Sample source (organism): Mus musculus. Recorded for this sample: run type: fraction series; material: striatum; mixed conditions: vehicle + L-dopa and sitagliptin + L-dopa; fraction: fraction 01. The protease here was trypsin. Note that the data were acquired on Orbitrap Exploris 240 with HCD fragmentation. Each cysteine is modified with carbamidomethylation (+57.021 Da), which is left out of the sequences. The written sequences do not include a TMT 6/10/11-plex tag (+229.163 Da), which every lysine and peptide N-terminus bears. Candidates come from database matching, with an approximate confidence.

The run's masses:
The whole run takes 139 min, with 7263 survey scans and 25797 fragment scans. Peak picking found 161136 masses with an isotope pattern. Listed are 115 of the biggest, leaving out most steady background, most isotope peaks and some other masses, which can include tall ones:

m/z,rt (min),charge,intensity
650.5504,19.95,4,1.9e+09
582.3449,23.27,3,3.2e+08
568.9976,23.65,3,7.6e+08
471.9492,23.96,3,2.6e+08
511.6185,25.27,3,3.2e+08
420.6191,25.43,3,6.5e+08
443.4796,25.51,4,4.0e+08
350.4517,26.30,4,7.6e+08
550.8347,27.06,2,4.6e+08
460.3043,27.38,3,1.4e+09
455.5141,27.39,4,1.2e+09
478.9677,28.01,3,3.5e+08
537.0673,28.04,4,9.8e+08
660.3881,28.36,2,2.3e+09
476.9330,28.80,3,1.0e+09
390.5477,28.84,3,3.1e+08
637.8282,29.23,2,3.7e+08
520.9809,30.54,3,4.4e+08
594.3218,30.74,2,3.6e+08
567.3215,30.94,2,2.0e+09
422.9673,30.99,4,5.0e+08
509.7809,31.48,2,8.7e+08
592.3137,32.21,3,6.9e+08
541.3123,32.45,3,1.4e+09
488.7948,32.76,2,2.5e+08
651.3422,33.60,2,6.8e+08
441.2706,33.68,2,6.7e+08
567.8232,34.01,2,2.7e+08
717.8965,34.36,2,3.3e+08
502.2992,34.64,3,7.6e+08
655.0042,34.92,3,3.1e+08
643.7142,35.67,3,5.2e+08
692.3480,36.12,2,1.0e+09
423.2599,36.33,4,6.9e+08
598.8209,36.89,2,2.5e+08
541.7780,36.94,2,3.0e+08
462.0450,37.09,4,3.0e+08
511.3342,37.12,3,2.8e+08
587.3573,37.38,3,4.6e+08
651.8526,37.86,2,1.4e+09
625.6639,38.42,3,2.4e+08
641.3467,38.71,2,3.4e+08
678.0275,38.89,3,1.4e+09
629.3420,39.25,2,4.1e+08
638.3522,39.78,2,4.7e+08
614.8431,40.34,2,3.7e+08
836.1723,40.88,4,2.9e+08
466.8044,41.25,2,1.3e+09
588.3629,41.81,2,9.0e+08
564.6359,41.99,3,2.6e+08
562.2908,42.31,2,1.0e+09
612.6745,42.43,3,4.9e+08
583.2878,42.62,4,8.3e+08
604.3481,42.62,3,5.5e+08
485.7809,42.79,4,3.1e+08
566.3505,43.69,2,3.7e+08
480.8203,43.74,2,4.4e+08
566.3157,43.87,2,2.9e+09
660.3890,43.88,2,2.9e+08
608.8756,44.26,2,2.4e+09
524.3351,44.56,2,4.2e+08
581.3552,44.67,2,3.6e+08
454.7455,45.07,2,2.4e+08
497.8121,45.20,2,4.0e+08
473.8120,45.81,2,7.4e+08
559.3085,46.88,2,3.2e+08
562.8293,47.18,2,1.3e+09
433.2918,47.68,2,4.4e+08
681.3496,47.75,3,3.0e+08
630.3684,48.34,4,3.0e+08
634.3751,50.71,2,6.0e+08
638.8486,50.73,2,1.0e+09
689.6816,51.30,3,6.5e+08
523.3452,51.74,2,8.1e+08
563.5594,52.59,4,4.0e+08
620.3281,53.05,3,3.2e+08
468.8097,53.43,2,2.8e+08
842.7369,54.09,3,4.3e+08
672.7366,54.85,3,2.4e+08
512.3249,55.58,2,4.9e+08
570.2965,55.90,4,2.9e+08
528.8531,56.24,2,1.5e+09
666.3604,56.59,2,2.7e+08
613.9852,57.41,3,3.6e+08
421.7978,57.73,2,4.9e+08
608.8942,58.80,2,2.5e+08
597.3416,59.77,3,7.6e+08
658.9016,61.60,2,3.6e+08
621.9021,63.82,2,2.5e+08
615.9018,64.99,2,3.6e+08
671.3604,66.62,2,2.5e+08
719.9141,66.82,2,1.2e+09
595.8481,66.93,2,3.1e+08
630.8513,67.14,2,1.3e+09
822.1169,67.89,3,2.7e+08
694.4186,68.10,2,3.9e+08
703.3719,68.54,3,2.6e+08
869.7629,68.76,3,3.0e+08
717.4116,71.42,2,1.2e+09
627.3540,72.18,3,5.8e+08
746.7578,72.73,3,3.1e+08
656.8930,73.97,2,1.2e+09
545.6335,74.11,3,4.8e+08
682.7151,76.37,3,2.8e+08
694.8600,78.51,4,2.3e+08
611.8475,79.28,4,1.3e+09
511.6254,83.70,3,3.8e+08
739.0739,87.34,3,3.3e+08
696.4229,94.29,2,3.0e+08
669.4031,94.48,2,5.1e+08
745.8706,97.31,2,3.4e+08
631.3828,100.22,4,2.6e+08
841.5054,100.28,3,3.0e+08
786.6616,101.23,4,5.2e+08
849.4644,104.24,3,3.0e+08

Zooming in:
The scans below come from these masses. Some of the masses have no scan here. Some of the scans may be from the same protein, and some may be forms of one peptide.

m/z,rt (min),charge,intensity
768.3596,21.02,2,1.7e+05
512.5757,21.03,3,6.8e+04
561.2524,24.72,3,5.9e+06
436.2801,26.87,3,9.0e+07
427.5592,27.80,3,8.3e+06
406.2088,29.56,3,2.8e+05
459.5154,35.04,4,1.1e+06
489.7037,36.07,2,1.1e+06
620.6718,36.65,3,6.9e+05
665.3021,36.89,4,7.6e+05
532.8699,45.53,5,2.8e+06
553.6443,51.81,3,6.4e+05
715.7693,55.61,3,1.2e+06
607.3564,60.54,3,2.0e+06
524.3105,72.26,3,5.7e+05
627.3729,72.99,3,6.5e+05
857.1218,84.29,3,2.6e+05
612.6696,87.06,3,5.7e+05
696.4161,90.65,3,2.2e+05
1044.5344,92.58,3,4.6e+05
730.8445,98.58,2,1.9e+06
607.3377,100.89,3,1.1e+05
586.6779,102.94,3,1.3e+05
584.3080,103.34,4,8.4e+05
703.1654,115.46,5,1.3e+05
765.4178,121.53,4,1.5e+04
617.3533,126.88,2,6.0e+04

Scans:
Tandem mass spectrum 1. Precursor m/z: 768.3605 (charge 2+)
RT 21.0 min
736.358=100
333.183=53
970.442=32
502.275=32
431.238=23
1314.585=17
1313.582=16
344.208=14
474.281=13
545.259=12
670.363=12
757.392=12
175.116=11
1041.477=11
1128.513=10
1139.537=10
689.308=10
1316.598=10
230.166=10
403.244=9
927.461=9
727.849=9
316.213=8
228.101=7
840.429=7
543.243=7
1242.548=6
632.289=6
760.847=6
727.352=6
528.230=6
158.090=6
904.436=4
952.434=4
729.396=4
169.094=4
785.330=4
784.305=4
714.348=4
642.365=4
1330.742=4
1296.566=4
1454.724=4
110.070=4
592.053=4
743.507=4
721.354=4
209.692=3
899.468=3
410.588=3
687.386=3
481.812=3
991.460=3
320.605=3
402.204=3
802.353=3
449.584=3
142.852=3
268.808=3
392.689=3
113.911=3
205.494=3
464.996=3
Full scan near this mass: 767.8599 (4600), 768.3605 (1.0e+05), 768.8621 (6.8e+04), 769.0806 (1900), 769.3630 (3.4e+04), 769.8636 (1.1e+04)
Explained peaks:
158.090: y1-NH3
175.116: y1
230.166: cleaved tag
316.213: a1
333.183: y3
344.208: b1
403.244: a2
431.238: b2
474.281: a3
502.275: b3
528.230: y5-NH3
545.259: y5
632.289: y6
642.365: a5
670.363: b5
729.396: a6
736.358: precursor-CH4SO(2+)
757.392: b6
802.353: y8-CH4SO
840.429: b7-CH4SO
927.461: b8-CH4SO
970.442: y10-CH4SO
991.460: b8
1041.477: y11-CH4SO
1128.513: y12-CH4SO
1139.537: b10-CH4SO
1242.548: b11-H2O
Suggested sequence: NSAPASM(+15.99)SPDGTR
Estimated confidence: 0.99
Alternatives: none in contention
Protein: Dedicator of cytokinesis protein 4 (Dock4, P59764)

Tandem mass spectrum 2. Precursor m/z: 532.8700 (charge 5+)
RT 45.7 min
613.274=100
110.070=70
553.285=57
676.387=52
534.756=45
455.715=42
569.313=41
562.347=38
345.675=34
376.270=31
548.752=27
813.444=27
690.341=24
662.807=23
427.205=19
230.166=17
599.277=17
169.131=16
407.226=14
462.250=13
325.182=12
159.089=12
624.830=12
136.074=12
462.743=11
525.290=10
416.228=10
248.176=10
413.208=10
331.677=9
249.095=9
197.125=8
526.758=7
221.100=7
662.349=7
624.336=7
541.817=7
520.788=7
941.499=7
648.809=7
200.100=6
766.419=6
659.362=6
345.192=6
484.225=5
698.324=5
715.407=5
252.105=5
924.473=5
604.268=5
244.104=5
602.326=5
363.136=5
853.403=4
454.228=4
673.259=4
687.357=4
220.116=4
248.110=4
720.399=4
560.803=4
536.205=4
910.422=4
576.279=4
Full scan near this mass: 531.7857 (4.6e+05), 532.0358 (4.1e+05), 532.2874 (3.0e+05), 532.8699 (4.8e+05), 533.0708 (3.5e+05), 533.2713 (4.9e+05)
Explained peaks:
110.070: immonium H
136.074: immonium Y
159.089: immonium W
169.131: int. PV-CO
197.125: int. PV
200.100: int. AQ
230.166: cleaved tag
244.104: int. GW
252.105: int. HN
325.182: int. QPV
345.192: b1
345.675: b4(2+)
376.270: y1
407.226: y4(2+)
416.228: b2
427.205: b5(2+)
455.715: b6(2+)
462.743: y5-NH3(2+)
520.788: y6(2+)
525.290: a3
536.205: int. YGWE
548.752: b7(2+)
553.285: b3
560.803: y7-NH3(2+)
562.347: y2
569.313: y7(2+)
576.279: int. PVQHN
604.268: b8-H2O(2+)
613.274: b8(2+)
624.830: y8-NH3(2+)
659.362: y3-NH3
662.349: a4
662.807: b9(2+)
676.387: y3
690.341: b4
698.324: b10(2+)
813.444: y4
853.403: b5
910.422: b6
924.473: y5-NH3
941.499: y5
Suggested sequence: DAHHYGWEVAQPVQHNWK
Estimated confidence: 0.99
Alternatives: none in contention
Protein: Thioredoxin reductase 2, mitochondrial (Txnrd2, Q9JLT4)

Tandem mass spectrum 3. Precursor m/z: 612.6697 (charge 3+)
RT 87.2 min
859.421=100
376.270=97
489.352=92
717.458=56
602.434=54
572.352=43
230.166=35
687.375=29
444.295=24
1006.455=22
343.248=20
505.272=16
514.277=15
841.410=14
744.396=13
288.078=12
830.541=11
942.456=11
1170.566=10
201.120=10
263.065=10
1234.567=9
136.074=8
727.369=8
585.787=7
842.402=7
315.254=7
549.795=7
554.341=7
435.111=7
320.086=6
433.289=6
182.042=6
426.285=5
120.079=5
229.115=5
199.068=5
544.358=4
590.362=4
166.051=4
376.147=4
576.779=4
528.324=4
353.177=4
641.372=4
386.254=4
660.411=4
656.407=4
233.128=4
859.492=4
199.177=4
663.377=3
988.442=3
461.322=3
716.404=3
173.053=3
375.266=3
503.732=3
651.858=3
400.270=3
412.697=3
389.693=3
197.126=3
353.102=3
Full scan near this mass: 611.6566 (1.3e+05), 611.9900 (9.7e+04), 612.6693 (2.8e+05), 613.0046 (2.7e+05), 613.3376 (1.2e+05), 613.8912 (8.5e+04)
Explained peaks:
173.053: int. N(+0.98)G
201.120: int. LD-CO
229.115: int. LD
230.166: cleaved tag
263.065: int. DM(+15.99)
288.078: int. N(+0.98)GD
315.254: a1
320.086: int. GDM(+15.99)
343.248: b1
376.147: int. DM(+15.99)L
376.270: y1
426.285: b2-H2O
435.111: int. N(+0.98)GDM(+15.99)
444.295: b2
489.352: y2
544.358: a3
554.341: b3-H2O
572.352: b3
602.434: y3
687.375: b4
716.404: a5
717.458: y4
727.369: b5-NH3
744.396: b5
830.541: y5
841.410: b6-H2O
842.402: b6-NH3
859.421: b6
942.456: b7-CH4SO
988.442: b7-H2O
1006.455: b7
1170.566: b9-CH4SO
1234.567: b9
Suggested sequence: LTQN(+0.98)GDM(+15.99)LDLLK
Estimated confidence: 0.99
Alternatives: none in contention
Protein: Dedicator of cytokinesis protein 4 (Dock4, P59764)

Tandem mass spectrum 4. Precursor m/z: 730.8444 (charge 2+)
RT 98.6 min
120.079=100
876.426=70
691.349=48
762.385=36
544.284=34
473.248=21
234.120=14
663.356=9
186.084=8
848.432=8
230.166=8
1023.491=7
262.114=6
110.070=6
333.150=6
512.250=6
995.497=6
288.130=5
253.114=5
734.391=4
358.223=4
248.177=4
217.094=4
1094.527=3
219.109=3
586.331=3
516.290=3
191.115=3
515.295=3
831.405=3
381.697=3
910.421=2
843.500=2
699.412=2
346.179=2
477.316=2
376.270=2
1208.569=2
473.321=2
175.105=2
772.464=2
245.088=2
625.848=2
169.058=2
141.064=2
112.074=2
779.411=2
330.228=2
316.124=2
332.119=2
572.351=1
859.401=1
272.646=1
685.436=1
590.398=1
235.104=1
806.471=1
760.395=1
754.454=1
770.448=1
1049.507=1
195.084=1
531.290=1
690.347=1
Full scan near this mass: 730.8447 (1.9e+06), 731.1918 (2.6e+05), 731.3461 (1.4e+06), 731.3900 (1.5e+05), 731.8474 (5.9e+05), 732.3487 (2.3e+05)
Explained peaks:
120.079: immonium F
186.084: int. AN
191.115: int. AF-CO
219.109: int. AF
230.166: cleaved tag
234.120: int. NF-CO
235.104: y2-H2O
253.114: y2
262.114: int. NF
330.228: a1
333.150: int. FAN
358.223: b1
473.248: b2
516.290: a3
544.284: b3
663.356: a4
691.349: b4
734.391: a5
762.385: b5
848.432: a6
859.401: b6-NH3
876.426: b6
995.497: a7
1023.491: b7
1094.527: b8
1208.569: b9
Suggested sequence: QDAFANFANFS
Estimated confidence: 0.99
Alternatives: none in contention
Protein: Clathrin interactor 1 (Clint1, Q99KN9)

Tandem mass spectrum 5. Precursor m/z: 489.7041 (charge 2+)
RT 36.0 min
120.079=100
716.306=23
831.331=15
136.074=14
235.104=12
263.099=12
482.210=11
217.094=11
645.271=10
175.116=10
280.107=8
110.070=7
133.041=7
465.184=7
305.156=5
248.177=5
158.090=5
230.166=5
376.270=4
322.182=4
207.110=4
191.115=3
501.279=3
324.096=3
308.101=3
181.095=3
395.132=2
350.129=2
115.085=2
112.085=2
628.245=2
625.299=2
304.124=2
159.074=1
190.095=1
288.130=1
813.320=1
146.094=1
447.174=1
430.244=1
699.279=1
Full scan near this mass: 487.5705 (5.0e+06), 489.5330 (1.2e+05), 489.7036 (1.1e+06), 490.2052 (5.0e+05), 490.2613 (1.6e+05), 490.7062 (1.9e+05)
Explained peaks: no ion series assigned
Suggested sequence: unassigned

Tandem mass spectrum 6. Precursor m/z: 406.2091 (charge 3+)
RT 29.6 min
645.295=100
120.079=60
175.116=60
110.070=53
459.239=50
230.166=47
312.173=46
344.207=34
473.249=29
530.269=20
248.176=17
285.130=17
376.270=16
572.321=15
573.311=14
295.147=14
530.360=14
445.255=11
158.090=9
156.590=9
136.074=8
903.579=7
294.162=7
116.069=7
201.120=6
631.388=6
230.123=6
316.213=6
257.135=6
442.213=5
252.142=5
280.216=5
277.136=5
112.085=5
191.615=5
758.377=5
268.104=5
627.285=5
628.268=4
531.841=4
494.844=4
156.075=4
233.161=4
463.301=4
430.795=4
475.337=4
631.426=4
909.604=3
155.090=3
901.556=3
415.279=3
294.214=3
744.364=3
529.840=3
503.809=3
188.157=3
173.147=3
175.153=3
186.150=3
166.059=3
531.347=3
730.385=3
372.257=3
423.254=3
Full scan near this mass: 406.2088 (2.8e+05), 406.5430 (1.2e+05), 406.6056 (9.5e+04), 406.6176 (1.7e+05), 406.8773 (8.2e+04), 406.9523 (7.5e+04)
Explained peaks:
110.070: immonium H
112.085: immonium R-NH3
120.079: immonium F
156.590: y2(2+)
158.090: y1-NH3
175.116: y1
230.123: y3(2+)
230.166: cleaved tag
257.135: int. FH-CO
285.130: int. FH
294.162: y2-H2O
295.147: y2-NH3
312.173: y2
316.213: a1
344.207: b1
442.213: y3-NH3
445.255: a2
459.239: y3
473.249: b2
530.269: b3
572.321: y4
627.285: b4-H2O
628.268: b4-NH3
645.295: b4
730.385: a5
744.364: y6
758.377: b5
Suggested sequence: NEGDLFHR
Estimated confidence: 0.99
Alternatives: none in contention
Protein: Dedicator of cytokinesis protein 4 (Dock4, P59764)

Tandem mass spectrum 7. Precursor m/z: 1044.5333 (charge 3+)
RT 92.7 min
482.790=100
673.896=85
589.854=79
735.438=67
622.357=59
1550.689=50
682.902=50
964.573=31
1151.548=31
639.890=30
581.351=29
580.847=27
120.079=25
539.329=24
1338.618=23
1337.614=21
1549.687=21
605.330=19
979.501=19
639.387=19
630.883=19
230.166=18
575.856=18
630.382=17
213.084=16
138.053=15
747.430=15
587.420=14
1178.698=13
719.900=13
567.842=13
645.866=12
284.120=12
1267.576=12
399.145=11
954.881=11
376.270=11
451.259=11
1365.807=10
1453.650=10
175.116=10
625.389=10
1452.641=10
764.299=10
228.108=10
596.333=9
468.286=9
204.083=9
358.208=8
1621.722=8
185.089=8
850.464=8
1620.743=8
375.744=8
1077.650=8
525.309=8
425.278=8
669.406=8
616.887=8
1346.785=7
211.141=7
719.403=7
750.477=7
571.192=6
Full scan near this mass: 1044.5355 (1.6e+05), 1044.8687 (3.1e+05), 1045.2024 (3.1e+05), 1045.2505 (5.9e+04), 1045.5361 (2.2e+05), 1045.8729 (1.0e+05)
Explained peaks:
120.079: immonium F
175.116: y1
185.089: int. PD-CO
211.141: int. LP
213.084: int. PD
230.166: cleaved tag
284.120: int. APD
375.744: b2(2+)
399.145: int. PDAD
425.278: b3(2+)
451.259: y4-NH3
468.286: y4
482.790: b4(2+)
525.309: y5
539.329: b5(2+)
571.192: int. PDADGD
580.847: b6-H2O(2+)
581.351: b6-H2O(2+) M+1
587.420: b1
589.854: b6(2+)
605.330: y6-NH3
622.357: y6
630.382: b7-H2O(2+)
630.883: b7-H2O(2+) M+1
639.387: b7(2+)
673.896: b8-H2O(2+)
682.902: b8(2+)
735.438: y7
747.430: b9-H2O(2+)
750.477: b2
850.464: y8
964.573: b4
979.501: y9
1077.650: b5
1151.548: y11
1178.698: b6
1337.614: y13
1338.618: y13 M+1
1346.785: b8-H2O
1452.641: y14
1453.650: y14 M+1
1549.687: y15
Suggested sequence: KYVDLTVSFAPDADGDEDLPGPPVR
Estimated confidence: 0.99
Alternatives: none in contention
Protein: Ubiquitin-like modifier-activating enzyme 6 (Uba6, Q8C7R4)

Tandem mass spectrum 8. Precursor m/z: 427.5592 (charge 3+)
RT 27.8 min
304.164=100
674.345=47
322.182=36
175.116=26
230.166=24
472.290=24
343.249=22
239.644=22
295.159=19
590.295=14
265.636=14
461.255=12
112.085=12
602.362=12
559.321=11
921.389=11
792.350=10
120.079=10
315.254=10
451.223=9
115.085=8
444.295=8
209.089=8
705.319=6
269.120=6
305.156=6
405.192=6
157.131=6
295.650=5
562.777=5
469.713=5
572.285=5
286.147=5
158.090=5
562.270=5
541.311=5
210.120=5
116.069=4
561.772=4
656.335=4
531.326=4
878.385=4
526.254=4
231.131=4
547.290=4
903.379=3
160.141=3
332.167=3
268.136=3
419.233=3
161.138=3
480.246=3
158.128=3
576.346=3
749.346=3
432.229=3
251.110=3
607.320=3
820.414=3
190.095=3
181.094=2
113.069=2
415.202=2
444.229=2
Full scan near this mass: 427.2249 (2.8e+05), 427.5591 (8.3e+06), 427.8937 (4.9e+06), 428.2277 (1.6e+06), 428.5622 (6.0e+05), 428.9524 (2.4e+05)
Explained peaks:
112.085: immonium R-NH3
120.079: immonium F
158.090: y1-NH3
175.116: y1
230.166: cleaved tag
231.131: y3-NH3(2+)
239.644: y3(2+)
268.136: int. ER-H2O
286.147: int. ER
295.159: y4-H2O(2+)
295.650: y4-NH3(2+)
304.164: y4(2+)
305.156: y2-NH3
315.254: a1
322.182: y2
343.249: b1
405.192: y6(2+)
444.295: a2
461.255: y3-NH3
469.713: y7(2+)
472.290: b2
480.246: b6(2+)
531.326: a3
541.311: b3-H2O
559.321: b3
590.295: y4-NH3
607.320: y4
656.335: b4-H2O
674.345: b4
705.319: y5-NH3
792.350: y6-NH3
921.389: y7-NH3
Suggested sequence: LESDERFR
Estimated confidence: 0.99
Alternatives: none in contention
Protein: Peroxiredoxin-4 (Prdx4, O08807)

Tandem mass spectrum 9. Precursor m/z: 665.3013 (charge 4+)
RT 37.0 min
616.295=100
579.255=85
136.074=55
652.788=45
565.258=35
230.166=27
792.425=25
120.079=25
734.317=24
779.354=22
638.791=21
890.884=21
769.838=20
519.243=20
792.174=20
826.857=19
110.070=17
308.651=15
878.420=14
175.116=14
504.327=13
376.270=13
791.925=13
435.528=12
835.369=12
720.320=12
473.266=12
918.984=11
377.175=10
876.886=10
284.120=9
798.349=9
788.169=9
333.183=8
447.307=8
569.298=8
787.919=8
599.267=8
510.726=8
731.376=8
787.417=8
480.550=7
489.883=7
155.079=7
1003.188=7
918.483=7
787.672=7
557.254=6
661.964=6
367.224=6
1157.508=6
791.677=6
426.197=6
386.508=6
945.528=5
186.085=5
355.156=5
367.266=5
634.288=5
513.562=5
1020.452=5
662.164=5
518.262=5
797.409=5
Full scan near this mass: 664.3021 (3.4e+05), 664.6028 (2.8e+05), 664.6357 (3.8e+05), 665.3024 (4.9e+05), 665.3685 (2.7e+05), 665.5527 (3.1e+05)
Explained peaks:
110.070: immonium H
120.079: immonium F
136.074: immonium Y
155.079: int. PG
175.116: y1
186.085: int. GQ
230.166: cleaved tag
284.120: int. PGE
308.651: y6(2+)
333.183: y3
355.156: int. PGEA
386.508: b7(3+)
435.528: b8(3+)
489.883: b9(3+)
510.726: b6(2+)
513.562: b10(3+)
519.243: y5
579.255: b7(2+)
599.267: y6-NH3
616.295: y6
652.788: b8(2+)
731.376: b4
734.317: b9(2+)
769.838: b10(2+)
779.354: y7
798.349: b11(2+)
826.857: b12(2+)
878.420: y8
890.884: b13(2+)
1020.452: b6
1157.508: b7
Suggested sequence: TREN(+0.98)ECHFYAGGQVYPGEASR
Estimated confidence: 0.95
Alternatives: none in contention
Protein: Peroxiredoxin-4 (Prdx4, O08807)

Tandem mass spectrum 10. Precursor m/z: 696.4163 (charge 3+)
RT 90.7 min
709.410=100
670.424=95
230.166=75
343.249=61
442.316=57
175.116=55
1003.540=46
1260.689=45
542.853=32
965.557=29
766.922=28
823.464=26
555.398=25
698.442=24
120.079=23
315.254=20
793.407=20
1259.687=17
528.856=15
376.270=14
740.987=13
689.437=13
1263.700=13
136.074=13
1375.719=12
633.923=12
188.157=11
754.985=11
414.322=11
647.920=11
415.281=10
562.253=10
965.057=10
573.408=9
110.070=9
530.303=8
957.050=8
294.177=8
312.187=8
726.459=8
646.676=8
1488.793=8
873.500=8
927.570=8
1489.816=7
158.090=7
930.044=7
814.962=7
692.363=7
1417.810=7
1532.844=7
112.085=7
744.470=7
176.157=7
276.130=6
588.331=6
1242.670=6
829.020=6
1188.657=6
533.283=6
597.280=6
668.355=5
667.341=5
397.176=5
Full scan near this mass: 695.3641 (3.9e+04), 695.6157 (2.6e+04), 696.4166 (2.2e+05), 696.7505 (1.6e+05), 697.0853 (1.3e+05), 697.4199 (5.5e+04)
Explained peaks: no ion series assigned
Suggested sequence: unknown

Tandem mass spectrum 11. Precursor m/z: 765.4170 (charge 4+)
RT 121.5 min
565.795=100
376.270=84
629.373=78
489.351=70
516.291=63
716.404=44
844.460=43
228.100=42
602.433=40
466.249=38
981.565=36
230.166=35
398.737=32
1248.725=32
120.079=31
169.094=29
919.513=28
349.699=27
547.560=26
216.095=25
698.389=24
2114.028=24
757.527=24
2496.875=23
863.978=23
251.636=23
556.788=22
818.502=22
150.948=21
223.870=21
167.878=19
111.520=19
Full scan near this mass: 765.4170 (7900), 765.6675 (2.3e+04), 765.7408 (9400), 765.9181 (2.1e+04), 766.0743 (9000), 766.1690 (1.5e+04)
Explained peaks:
120.079: immonium F
169.094: int. PA
216.095: int. SQ
230.166: cleaved tag
376.270: y1
489.351: y2
516.291: b4
602.433: y3
629.373: b5
716.404: b6
818.502: y5
844.460: b7
981.565: y6
1248.725: y9
Suggested sequence: GTGALSQSQAVFLSSFPAVYSELLK
Estimated confidence: 0.90
Alternatives: none in contention
Protein: Dedicator of cytokinesis protein 4 (Dock4, P59764)

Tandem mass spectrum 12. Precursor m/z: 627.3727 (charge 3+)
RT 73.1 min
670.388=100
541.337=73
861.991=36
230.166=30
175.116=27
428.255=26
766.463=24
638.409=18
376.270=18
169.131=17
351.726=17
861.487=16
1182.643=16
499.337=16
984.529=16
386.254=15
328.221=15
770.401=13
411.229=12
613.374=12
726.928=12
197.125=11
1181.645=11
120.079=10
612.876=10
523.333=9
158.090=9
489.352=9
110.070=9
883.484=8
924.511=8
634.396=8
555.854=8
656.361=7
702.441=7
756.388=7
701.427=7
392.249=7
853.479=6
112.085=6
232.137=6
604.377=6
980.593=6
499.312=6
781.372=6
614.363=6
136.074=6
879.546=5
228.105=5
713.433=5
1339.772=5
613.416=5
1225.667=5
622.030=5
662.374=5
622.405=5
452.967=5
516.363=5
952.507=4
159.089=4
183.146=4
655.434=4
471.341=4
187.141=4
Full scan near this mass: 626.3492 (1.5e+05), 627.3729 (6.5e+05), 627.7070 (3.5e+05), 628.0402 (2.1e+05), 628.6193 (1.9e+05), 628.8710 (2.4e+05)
Explained peaks:
112.085: immonium R-NH3
158.090: y1-NH3
169.131: int. PV-CO
175.116: y1
197.125: int. PV
230.166: cleaved tag
232.137: y2
328.221: b4(2+)
386.254: b2
392.249: b5(2+)
411.229: y4-NH3
428.255: y4
471.341: a3
499.312: b7(2+)
499.337: b3
541.337: y5
555.854: b8(2+)
612.876: b9(2+)
613.374: b9(2+) M+1
638.409: b4-NH3
655.434: b4
656.361: y6
670.388: b10(2+)
726.928: b11(2+)
766.463: b5-NH3
770.401: y7
879.546: b6-NH3
883.484: y8
980.593: b7-NH3
984.529: y9
1225.667: y11
1339.772: b10
Suggested sequence: GVLRQITLNDLPVGR
Estimated confidence: 0.99
Alternatives: none in contention
Protein: Peroxiredoxin-4 (Prdx4, O08807)

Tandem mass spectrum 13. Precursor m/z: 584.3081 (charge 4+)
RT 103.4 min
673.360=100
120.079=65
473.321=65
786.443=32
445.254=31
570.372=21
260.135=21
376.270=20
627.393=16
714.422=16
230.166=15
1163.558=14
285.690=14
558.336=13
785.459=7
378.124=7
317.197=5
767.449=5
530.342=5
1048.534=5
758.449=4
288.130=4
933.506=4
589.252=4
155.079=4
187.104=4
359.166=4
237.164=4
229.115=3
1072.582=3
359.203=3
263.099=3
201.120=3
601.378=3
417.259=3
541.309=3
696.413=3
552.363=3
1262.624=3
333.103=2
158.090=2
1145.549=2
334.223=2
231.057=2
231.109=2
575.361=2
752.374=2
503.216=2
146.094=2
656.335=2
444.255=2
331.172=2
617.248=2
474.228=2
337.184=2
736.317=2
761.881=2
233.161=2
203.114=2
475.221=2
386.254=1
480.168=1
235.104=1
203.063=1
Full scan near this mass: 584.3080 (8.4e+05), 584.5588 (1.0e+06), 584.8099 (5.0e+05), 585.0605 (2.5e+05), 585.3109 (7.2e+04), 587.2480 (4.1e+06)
Explained peaks: no ion series assigned
Suggested sequence: no reliable match

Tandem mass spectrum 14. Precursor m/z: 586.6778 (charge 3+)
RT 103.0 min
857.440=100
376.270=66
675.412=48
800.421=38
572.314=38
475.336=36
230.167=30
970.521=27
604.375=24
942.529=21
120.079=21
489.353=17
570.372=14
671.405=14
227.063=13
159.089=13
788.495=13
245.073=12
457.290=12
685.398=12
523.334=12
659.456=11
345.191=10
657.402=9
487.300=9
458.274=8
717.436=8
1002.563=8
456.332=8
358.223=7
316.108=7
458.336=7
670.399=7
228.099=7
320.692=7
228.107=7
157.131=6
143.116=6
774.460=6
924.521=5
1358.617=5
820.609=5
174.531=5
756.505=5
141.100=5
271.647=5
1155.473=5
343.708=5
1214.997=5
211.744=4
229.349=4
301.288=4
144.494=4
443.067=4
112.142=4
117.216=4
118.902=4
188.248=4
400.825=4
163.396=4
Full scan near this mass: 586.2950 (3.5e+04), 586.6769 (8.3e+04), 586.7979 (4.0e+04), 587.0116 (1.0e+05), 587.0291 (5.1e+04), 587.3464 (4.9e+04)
Explained peaks:
230.167: cleaved tag
345.191: b1
376.270: y1
458.274: b2
475.336: y2
572.314: b3
604.375: y3
657.402: y4-H2O
675.412: y4
685.398: b4
788.495: y5
800.421: b5
857.440: b6
942.529: a7
970.521: b7
Suggested sequence: DLNLDGIIAEVK
Estimated confidence: 0.99
Alternatives: none in contention
Protein: Keratin, type II cuticular Hb4 (Krt84, Q99M73) (or a close relative), a common contaminant

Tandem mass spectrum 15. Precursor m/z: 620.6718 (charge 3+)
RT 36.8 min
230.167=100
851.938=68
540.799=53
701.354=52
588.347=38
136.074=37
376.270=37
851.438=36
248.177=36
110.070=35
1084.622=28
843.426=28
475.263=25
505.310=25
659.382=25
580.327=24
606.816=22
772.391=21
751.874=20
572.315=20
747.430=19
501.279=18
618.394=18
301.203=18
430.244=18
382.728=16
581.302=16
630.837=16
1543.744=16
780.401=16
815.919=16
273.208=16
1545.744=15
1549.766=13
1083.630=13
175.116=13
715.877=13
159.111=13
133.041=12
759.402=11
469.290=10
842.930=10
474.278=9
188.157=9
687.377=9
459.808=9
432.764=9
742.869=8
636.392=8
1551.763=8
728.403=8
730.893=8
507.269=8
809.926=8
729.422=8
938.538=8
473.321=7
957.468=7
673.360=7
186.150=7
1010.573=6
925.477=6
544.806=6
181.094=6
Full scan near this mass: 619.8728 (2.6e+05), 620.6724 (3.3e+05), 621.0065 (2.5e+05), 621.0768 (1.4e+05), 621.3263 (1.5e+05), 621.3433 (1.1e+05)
Explained peaks:
230.167: cleaved tag
273.208: a1
301.203: b1
376.270: y1
430.244: b2
501.279: b3
505.310: y2
544.806: y7(2+)
572.315: b4
580.327: y8(2+)
618.394: y3
673.360: a5
701.354: b5
715.877: y11(2+)
729.422: y4-H2O
742.869: b12(2+)
747.430: y4
772.391: b6
780.401: y12(2+)
843.426: b7
957.468: b8
Suggested sequence: AEAAEAANRELEK
Estimated confidence: 0.99
Alternatives: none in contention
Protein: Guanylate-binding protein 2 (Gbp2, Q9Z0E6)

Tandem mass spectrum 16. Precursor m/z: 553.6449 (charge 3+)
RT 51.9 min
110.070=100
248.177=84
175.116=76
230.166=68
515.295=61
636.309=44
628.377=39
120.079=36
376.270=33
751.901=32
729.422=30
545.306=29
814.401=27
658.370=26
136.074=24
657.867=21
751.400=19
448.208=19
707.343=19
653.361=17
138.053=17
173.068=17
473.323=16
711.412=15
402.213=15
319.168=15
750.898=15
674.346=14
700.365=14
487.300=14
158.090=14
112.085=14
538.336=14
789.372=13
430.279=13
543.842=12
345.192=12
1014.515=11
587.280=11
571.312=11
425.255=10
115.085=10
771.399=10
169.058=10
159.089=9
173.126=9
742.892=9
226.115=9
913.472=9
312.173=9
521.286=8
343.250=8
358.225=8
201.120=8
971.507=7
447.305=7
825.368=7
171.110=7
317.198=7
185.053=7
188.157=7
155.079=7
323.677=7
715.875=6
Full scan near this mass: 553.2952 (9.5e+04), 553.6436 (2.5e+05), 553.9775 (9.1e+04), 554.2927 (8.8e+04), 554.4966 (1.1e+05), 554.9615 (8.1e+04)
Explained peaks:
112.085: immonium R-NH3
158.090: y1-NH3
175.116: y1
230.166: cleaved tag
317.198: a1
319.168: y3
345.192: b1
402.213: b2
448.208: y4
487.300: a3
515.295: b3
587.280: y5-NH3
628.377: b4
657.867: y12(2+)
658.370: y12(2+) M+1
700.365: y6-NH3
711.412: b5-H2O
729.422: b5
814.401: y7-NH3
913.472: y8-NH3
1014.515: y9-NH3
Suggested sequence: DGLLTVNLREGSR
Estimated confidence: 0.99
Alternatives: none in contention
Protein: Pleckstrin homology domain-containing family B member 1 (Plekhb1, Q9QYE9)

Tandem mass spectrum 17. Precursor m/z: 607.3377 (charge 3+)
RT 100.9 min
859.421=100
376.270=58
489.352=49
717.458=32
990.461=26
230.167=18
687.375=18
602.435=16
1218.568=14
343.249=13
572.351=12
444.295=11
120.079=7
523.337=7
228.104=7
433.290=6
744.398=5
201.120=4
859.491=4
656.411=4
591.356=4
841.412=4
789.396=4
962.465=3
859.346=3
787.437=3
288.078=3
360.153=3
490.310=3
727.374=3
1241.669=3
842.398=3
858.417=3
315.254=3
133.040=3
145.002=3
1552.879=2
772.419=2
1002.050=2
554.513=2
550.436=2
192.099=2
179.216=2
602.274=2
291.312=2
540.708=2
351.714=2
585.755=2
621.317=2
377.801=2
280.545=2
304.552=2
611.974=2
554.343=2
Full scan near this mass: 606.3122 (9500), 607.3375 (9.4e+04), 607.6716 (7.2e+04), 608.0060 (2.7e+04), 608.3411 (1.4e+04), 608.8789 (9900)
Compared with scan 3, the neutral mass is about 16.00 Da lighter. The peaks in common include scan 3's b3, b4, b5, b6, y1, y2, y3 and y4. Shifted by that mass: that scan's b7 to 990.461, b9 to 1218.568.
Explained peaks:
230.167: cleaved tag
288.078: int. N(+0.98)GD
315.254: a1
343.249: b1
360.153: int. DML
376.270: y1
444.295: b2
489.352: y2
554.343: b3-H2O
572.351: b3
602.435: y3
687.375: b4
717.458: y4
727.374: b5-NH3
744.398: b5
841.412: b6-H2O
842.398: b6-NH3
859.421: b6
962.465: a7
990.461: b7
1218.568: b9
Suggested sequence: LTQN(+0.98)GDMLDLLK
Estimated confidence: 0.99
Alternatives: none in contention
Protein: Dedicator of cytokinesis protein 4 (Dock4, P59764)

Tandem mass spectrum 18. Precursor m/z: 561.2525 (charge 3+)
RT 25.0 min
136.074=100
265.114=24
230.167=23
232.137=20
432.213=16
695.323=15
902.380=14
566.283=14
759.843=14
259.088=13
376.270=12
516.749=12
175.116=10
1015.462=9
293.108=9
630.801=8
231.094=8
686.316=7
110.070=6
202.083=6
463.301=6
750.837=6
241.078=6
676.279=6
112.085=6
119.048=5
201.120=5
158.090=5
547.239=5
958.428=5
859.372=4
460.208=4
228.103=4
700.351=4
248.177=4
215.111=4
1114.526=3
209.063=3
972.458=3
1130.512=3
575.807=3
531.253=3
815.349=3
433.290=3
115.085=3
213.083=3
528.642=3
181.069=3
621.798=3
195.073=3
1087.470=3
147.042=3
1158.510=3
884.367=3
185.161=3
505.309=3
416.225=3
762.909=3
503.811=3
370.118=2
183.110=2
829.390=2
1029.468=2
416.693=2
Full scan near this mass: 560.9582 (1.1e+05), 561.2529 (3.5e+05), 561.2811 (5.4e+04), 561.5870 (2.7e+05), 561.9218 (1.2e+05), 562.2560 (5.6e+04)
Explained peaks: no ion series assigned
Suggested sequence: no reliable match

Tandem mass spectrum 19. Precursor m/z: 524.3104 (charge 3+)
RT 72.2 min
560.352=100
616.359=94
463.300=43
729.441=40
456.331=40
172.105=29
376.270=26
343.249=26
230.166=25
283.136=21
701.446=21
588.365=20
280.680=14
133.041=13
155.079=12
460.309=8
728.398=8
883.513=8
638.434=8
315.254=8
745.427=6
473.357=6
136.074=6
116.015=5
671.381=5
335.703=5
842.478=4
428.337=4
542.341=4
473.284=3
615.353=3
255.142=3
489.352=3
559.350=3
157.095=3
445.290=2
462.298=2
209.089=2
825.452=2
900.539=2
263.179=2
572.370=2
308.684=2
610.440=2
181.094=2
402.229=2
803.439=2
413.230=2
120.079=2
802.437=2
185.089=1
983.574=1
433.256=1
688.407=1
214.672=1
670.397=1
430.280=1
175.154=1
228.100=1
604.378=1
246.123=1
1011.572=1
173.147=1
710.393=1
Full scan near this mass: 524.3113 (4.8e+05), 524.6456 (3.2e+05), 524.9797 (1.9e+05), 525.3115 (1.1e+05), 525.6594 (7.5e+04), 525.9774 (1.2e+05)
Explained peaks:
133.041: immonium C(cam)
155.079: int. PG
157.095: int. PS-CO
185.089: int. PS
230.166: cleaved tag
280.680: y3(2+)
283.136: int. PGQ
315.254: a1
335.703: y4-H2O(2+)
343.249: b1
376.270: y1
413.230: y6-NH3(2+)
428.337: a2
445.290: y2-H2O
456.331: b2
463.300: y2
542.341: y3-H2O
560.352: y3
588.365: a3
616.359: b3
670.397: y4-H2O
671.381: y4-NH3
688.407: y4
701.446: a4
728.398: y5-NH3
729.441: b4
745.427: y5
825.452: y6-NH3
842.478: y6
883.513: b6
983.574: a7
1011.572: b7
Suggested sequence: LICLPGQPSK
Estimated confidence: 0.99
Alternatives: none in contention
Protein: Protein PTHB1 (Bbs9, Q811G0)

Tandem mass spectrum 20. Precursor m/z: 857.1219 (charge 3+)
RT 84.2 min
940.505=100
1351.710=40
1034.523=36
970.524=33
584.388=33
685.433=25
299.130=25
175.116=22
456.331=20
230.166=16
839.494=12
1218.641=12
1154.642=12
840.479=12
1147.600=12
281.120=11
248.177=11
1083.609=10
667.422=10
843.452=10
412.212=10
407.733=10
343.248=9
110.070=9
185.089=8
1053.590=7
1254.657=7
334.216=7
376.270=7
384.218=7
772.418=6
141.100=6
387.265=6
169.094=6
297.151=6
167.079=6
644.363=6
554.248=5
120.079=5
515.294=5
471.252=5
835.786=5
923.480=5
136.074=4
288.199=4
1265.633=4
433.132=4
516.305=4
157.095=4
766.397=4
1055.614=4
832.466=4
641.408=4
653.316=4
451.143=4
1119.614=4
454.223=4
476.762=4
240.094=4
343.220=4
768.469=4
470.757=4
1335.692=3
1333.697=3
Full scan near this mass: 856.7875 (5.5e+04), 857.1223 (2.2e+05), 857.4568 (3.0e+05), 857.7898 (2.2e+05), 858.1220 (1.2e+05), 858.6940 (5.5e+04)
Explained peaks:
141.100: int. AP-CO
157.095: int. PS-CO
167.079: int. PS-H2O
169.094: int. AP
175.116: y1
185.089: int. PS
230.166: cleaved tag
281.120: int. PSN-H2O
288.199: y2
297.151: int. PAQ
299.130: int. PSN
343.248: b1
387.265: y3
412.212: int. PSNL
451.143: int. TM(+15.99)SD
456.331: b2
470.757: y8(2+)
516.305: y4
554.248: int. PAQQE
584.388: b3
644.363: y5
653.316: int. PAQQEV
667.422: b4-H2O
685.433: b4
768.469: b5-CH4SO
772.418: y6
832.466: b5
835.786: precursor-CH4SO(3+)
843.452: y7
923.480: y8-NH3
940.505: y8
970.524: b7-CH4SO
1034.523: b7
1053.590: y9
1083.609: b8-CH4SO
1119.614: a8
1147.600: b8
1154.642: b9-CH4SO
1218.641: b9
1254.657: y11
1333.697: y12-H2O
1351.710: y12
Suggested sequence: LLQTM(+15.99)SDLAPSNLPAQQEVLR
Estimated confidence: 0.99
Alternatives: none in contention
Protein: Rho family-interacting cell polarization regulator 2 (Ripor2, Q80U16)

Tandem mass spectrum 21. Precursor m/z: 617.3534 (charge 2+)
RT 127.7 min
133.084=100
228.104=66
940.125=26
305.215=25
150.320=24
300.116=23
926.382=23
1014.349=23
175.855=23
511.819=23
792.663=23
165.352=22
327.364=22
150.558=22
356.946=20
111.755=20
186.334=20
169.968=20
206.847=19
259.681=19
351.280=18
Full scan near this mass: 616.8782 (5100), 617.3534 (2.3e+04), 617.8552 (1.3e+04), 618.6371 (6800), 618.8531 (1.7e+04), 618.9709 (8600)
Explained peaks: no ion series assigned
Suggested sequence: no reliable match

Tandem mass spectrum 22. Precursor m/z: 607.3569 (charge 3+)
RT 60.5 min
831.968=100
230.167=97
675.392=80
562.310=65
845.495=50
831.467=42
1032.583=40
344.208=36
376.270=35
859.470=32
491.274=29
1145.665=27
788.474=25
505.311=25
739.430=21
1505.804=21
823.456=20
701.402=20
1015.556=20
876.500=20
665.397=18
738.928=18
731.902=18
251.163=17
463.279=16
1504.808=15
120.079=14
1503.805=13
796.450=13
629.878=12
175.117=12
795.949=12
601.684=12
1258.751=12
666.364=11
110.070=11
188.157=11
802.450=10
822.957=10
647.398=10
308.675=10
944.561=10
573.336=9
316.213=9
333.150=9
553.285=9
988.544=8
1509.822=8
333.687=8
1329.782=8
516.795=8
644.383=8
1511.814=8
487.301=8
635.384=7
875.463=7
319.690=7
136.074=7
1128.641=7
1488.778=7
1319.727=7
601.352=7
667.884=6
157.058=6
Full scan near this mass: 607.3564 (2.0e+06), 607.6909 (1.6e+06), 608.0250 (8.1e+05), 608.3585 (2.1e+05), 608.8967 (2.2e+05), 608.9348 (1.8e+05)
Explained peaks:
120.079: immonium F
230.167: cleaved tag
316.213: a1
344.208: b1
376.270: y1
463.279: a2
487.301: y2-H2O
491.274: b2
505.311: y2
516.795: y8(2+)
562.310: b3
573.336: y9(2+)
601.352: precursor-H2O(3+)
601.684: precursor-NH3(3+)
629.878: y10(2+)
644.383: y3-NH3
647.398: a4
665.397: y11(2+)
675.392: b4
701.402: y4-NH3
738.928: y12(2+)
739.430: y12(2+) M+1
788.474: b5
802.450: y5-NH3
845.495: b6
859.470: y6-NH3
876.500: y6
944.561: b7
1015.556: y8-NH3
1032.583: y8
1128.641: y9-NH3
1145.665: y9
1258.751: y10
1329.782: y11
Suggested sequence: NFALLGVGTGREK
Estimated confidence: 0.99
Alternatives: none in contention
Protein: Ubiquitin-like modifier-activating enzyme 6 (Uba6, Q8C7R4)

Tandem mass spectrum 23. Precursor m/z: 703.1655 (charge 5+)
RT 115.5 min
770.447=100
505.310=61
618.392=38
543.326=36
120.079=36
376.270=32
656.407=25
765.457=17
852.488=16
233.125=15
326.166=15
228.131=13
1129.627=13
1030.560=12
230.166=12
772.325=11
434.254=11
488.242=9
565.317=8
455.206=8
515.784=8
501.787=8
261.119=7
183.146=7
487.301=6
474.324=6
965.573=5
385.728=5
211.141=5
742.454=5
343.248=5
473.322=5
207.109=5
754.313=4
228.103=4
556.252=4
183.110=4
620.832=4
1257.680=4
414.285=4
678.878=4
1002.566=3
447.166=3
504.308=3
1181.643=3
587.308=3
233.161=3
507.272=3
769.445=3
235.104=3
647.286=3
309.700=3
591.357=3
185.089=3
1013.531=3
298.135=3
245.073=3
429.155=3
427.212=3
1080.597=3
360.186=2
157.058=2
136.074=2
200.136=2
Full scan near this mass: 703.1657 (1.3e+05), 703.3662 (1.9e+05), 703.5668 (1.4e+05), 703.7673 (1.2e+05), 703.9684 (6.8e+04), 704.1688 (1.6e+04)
Explained peaks:
120.079: immonium F
136.074: immonium Y
183.146: int. PL-CO
200.136: int. LN-CO
207.109: int. SF-CO
211.141: int. PL
228.131: int. LN
230.166: cleaved tag
233.125: int. PY-CO
235.104: int. SF
245.073: int. DE
261.119: int. PY
309.700: y3(2+)
326.166: int. PLD
343.248: b1
360.186: int. PYV
376.270: y1
414.285: b2
447.166: int. DETT
455.206: int. PLDE
487.301: y2-H2O
488.242: int. LNPY
505.310: y2
543.326: b3
556.252: int. PLDET
587.308: int. PYVQV
618.392: y3
656.407: b4
742.454: a5
765.457: y4
770.447: b5
852.488: y5
965.573: y6
1002.566: a7
1013.531: b7-NH3
1030.560: b7
1080.597: y7
1129.627: b8
1181.643: y8
1257.680: b9
Suggested sequence: IAELNPYVQVSSSSAPLDETTDLSFLEK
Estimated confidence: 0.99
Alternatives: none in contention
Protein: Ubiquitin-like modifier-activating enzyme 6 (Uba6, Q8C7R4)

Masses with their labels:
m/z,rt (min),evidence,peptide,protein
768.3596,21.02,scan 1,NSAPASM(+15.99)SPDGTR,Dock4
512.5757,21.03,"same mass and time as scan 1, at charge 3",NSAPASM(+15.99)SPDGTR,Dock4
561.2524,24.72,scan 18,no label,-
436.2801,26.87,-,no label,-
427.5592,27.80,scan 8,LESDERFR,Prdx4
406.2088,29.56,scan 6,NEGDLFHR,Dock4
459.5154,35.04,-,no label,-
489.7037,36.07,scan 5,no label,-
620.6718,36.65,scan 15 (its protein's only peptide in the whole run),AEAAEAANRELEK,Gbp2 (rests on one peptide)
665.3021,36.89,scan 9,TREN(+0.98)ECHFYAGGQVYPGEASR,Prdx4
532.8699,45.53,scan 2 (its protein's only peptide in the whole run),DAHHYGWEVAQPVQHNWK,Txnrd2 (rests on one peptide)
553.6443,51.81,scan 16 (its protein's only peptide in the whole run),DGLLTVNLREGSR,Plekhb1 (rests on one peptide)
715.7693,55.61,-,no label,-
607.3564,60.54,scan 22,NFALLGVGTGREK,Uba6
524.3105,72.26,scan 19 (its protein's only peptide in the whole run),LICLPGQPSK,Bbs9 (rests on one peptide)
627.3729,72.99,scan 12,GVLRQITLNDLPVGR,Prdx4
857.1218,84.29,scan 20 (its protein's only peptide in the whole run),LLQTM(+15.99)SDLAPSNLPAQQEVLR,Ripor2 (rests on one peptide)
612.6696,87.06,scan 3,LTQN(+0.98)GDM(+15.99)LDLLK,Dock4
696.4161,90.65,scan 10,no label,-
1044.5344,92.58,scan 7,KYVDLTVSFAPDADGDEDLPGPPVR,Uba6
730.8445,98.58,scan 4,QDAFANFANFS,Clint1
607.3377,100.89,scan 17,LTQN(+0.98)GDMLDLLK,Dock4
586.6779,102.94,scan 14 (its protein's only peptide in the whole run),DLNLDGIIAEVK,"Krt84 (or a close relative), a contaminant (rests on one peptide)"
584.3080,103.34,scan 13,no label,-
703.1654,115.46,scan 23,IAELNPYVQVSSSSAPLDETTDLSFLEK,Uba6
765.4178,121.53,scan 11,GTGALSQSQAVFLSSFPAVYSELLK,Dock4
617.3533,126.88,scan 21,no label,-

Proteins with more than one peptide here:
- Scans 1, 3, 6, 11 and 17: 4 peptides of Dedicator of cytokinesis protein 4 (Dock4, P59764). These scans cover residues 107-114, 578-589, 752-776 and 1622-1634 of its 1978 residues.
- Scans 7, 22 and 23: 3 peptides of Ubiquitin-like modifier-activating enzyme 6 (Uba6, Q8C7R4). These scans cover residues 126-153, 478-490 and 1020-1044 of its 1053 residues.
- Scans 8, 9 and 12: 3 peptides of Peroxiredoxin-4 (Prdx4, O08807). These scans cover residues 41-69 and 212-226 of its 274 residues.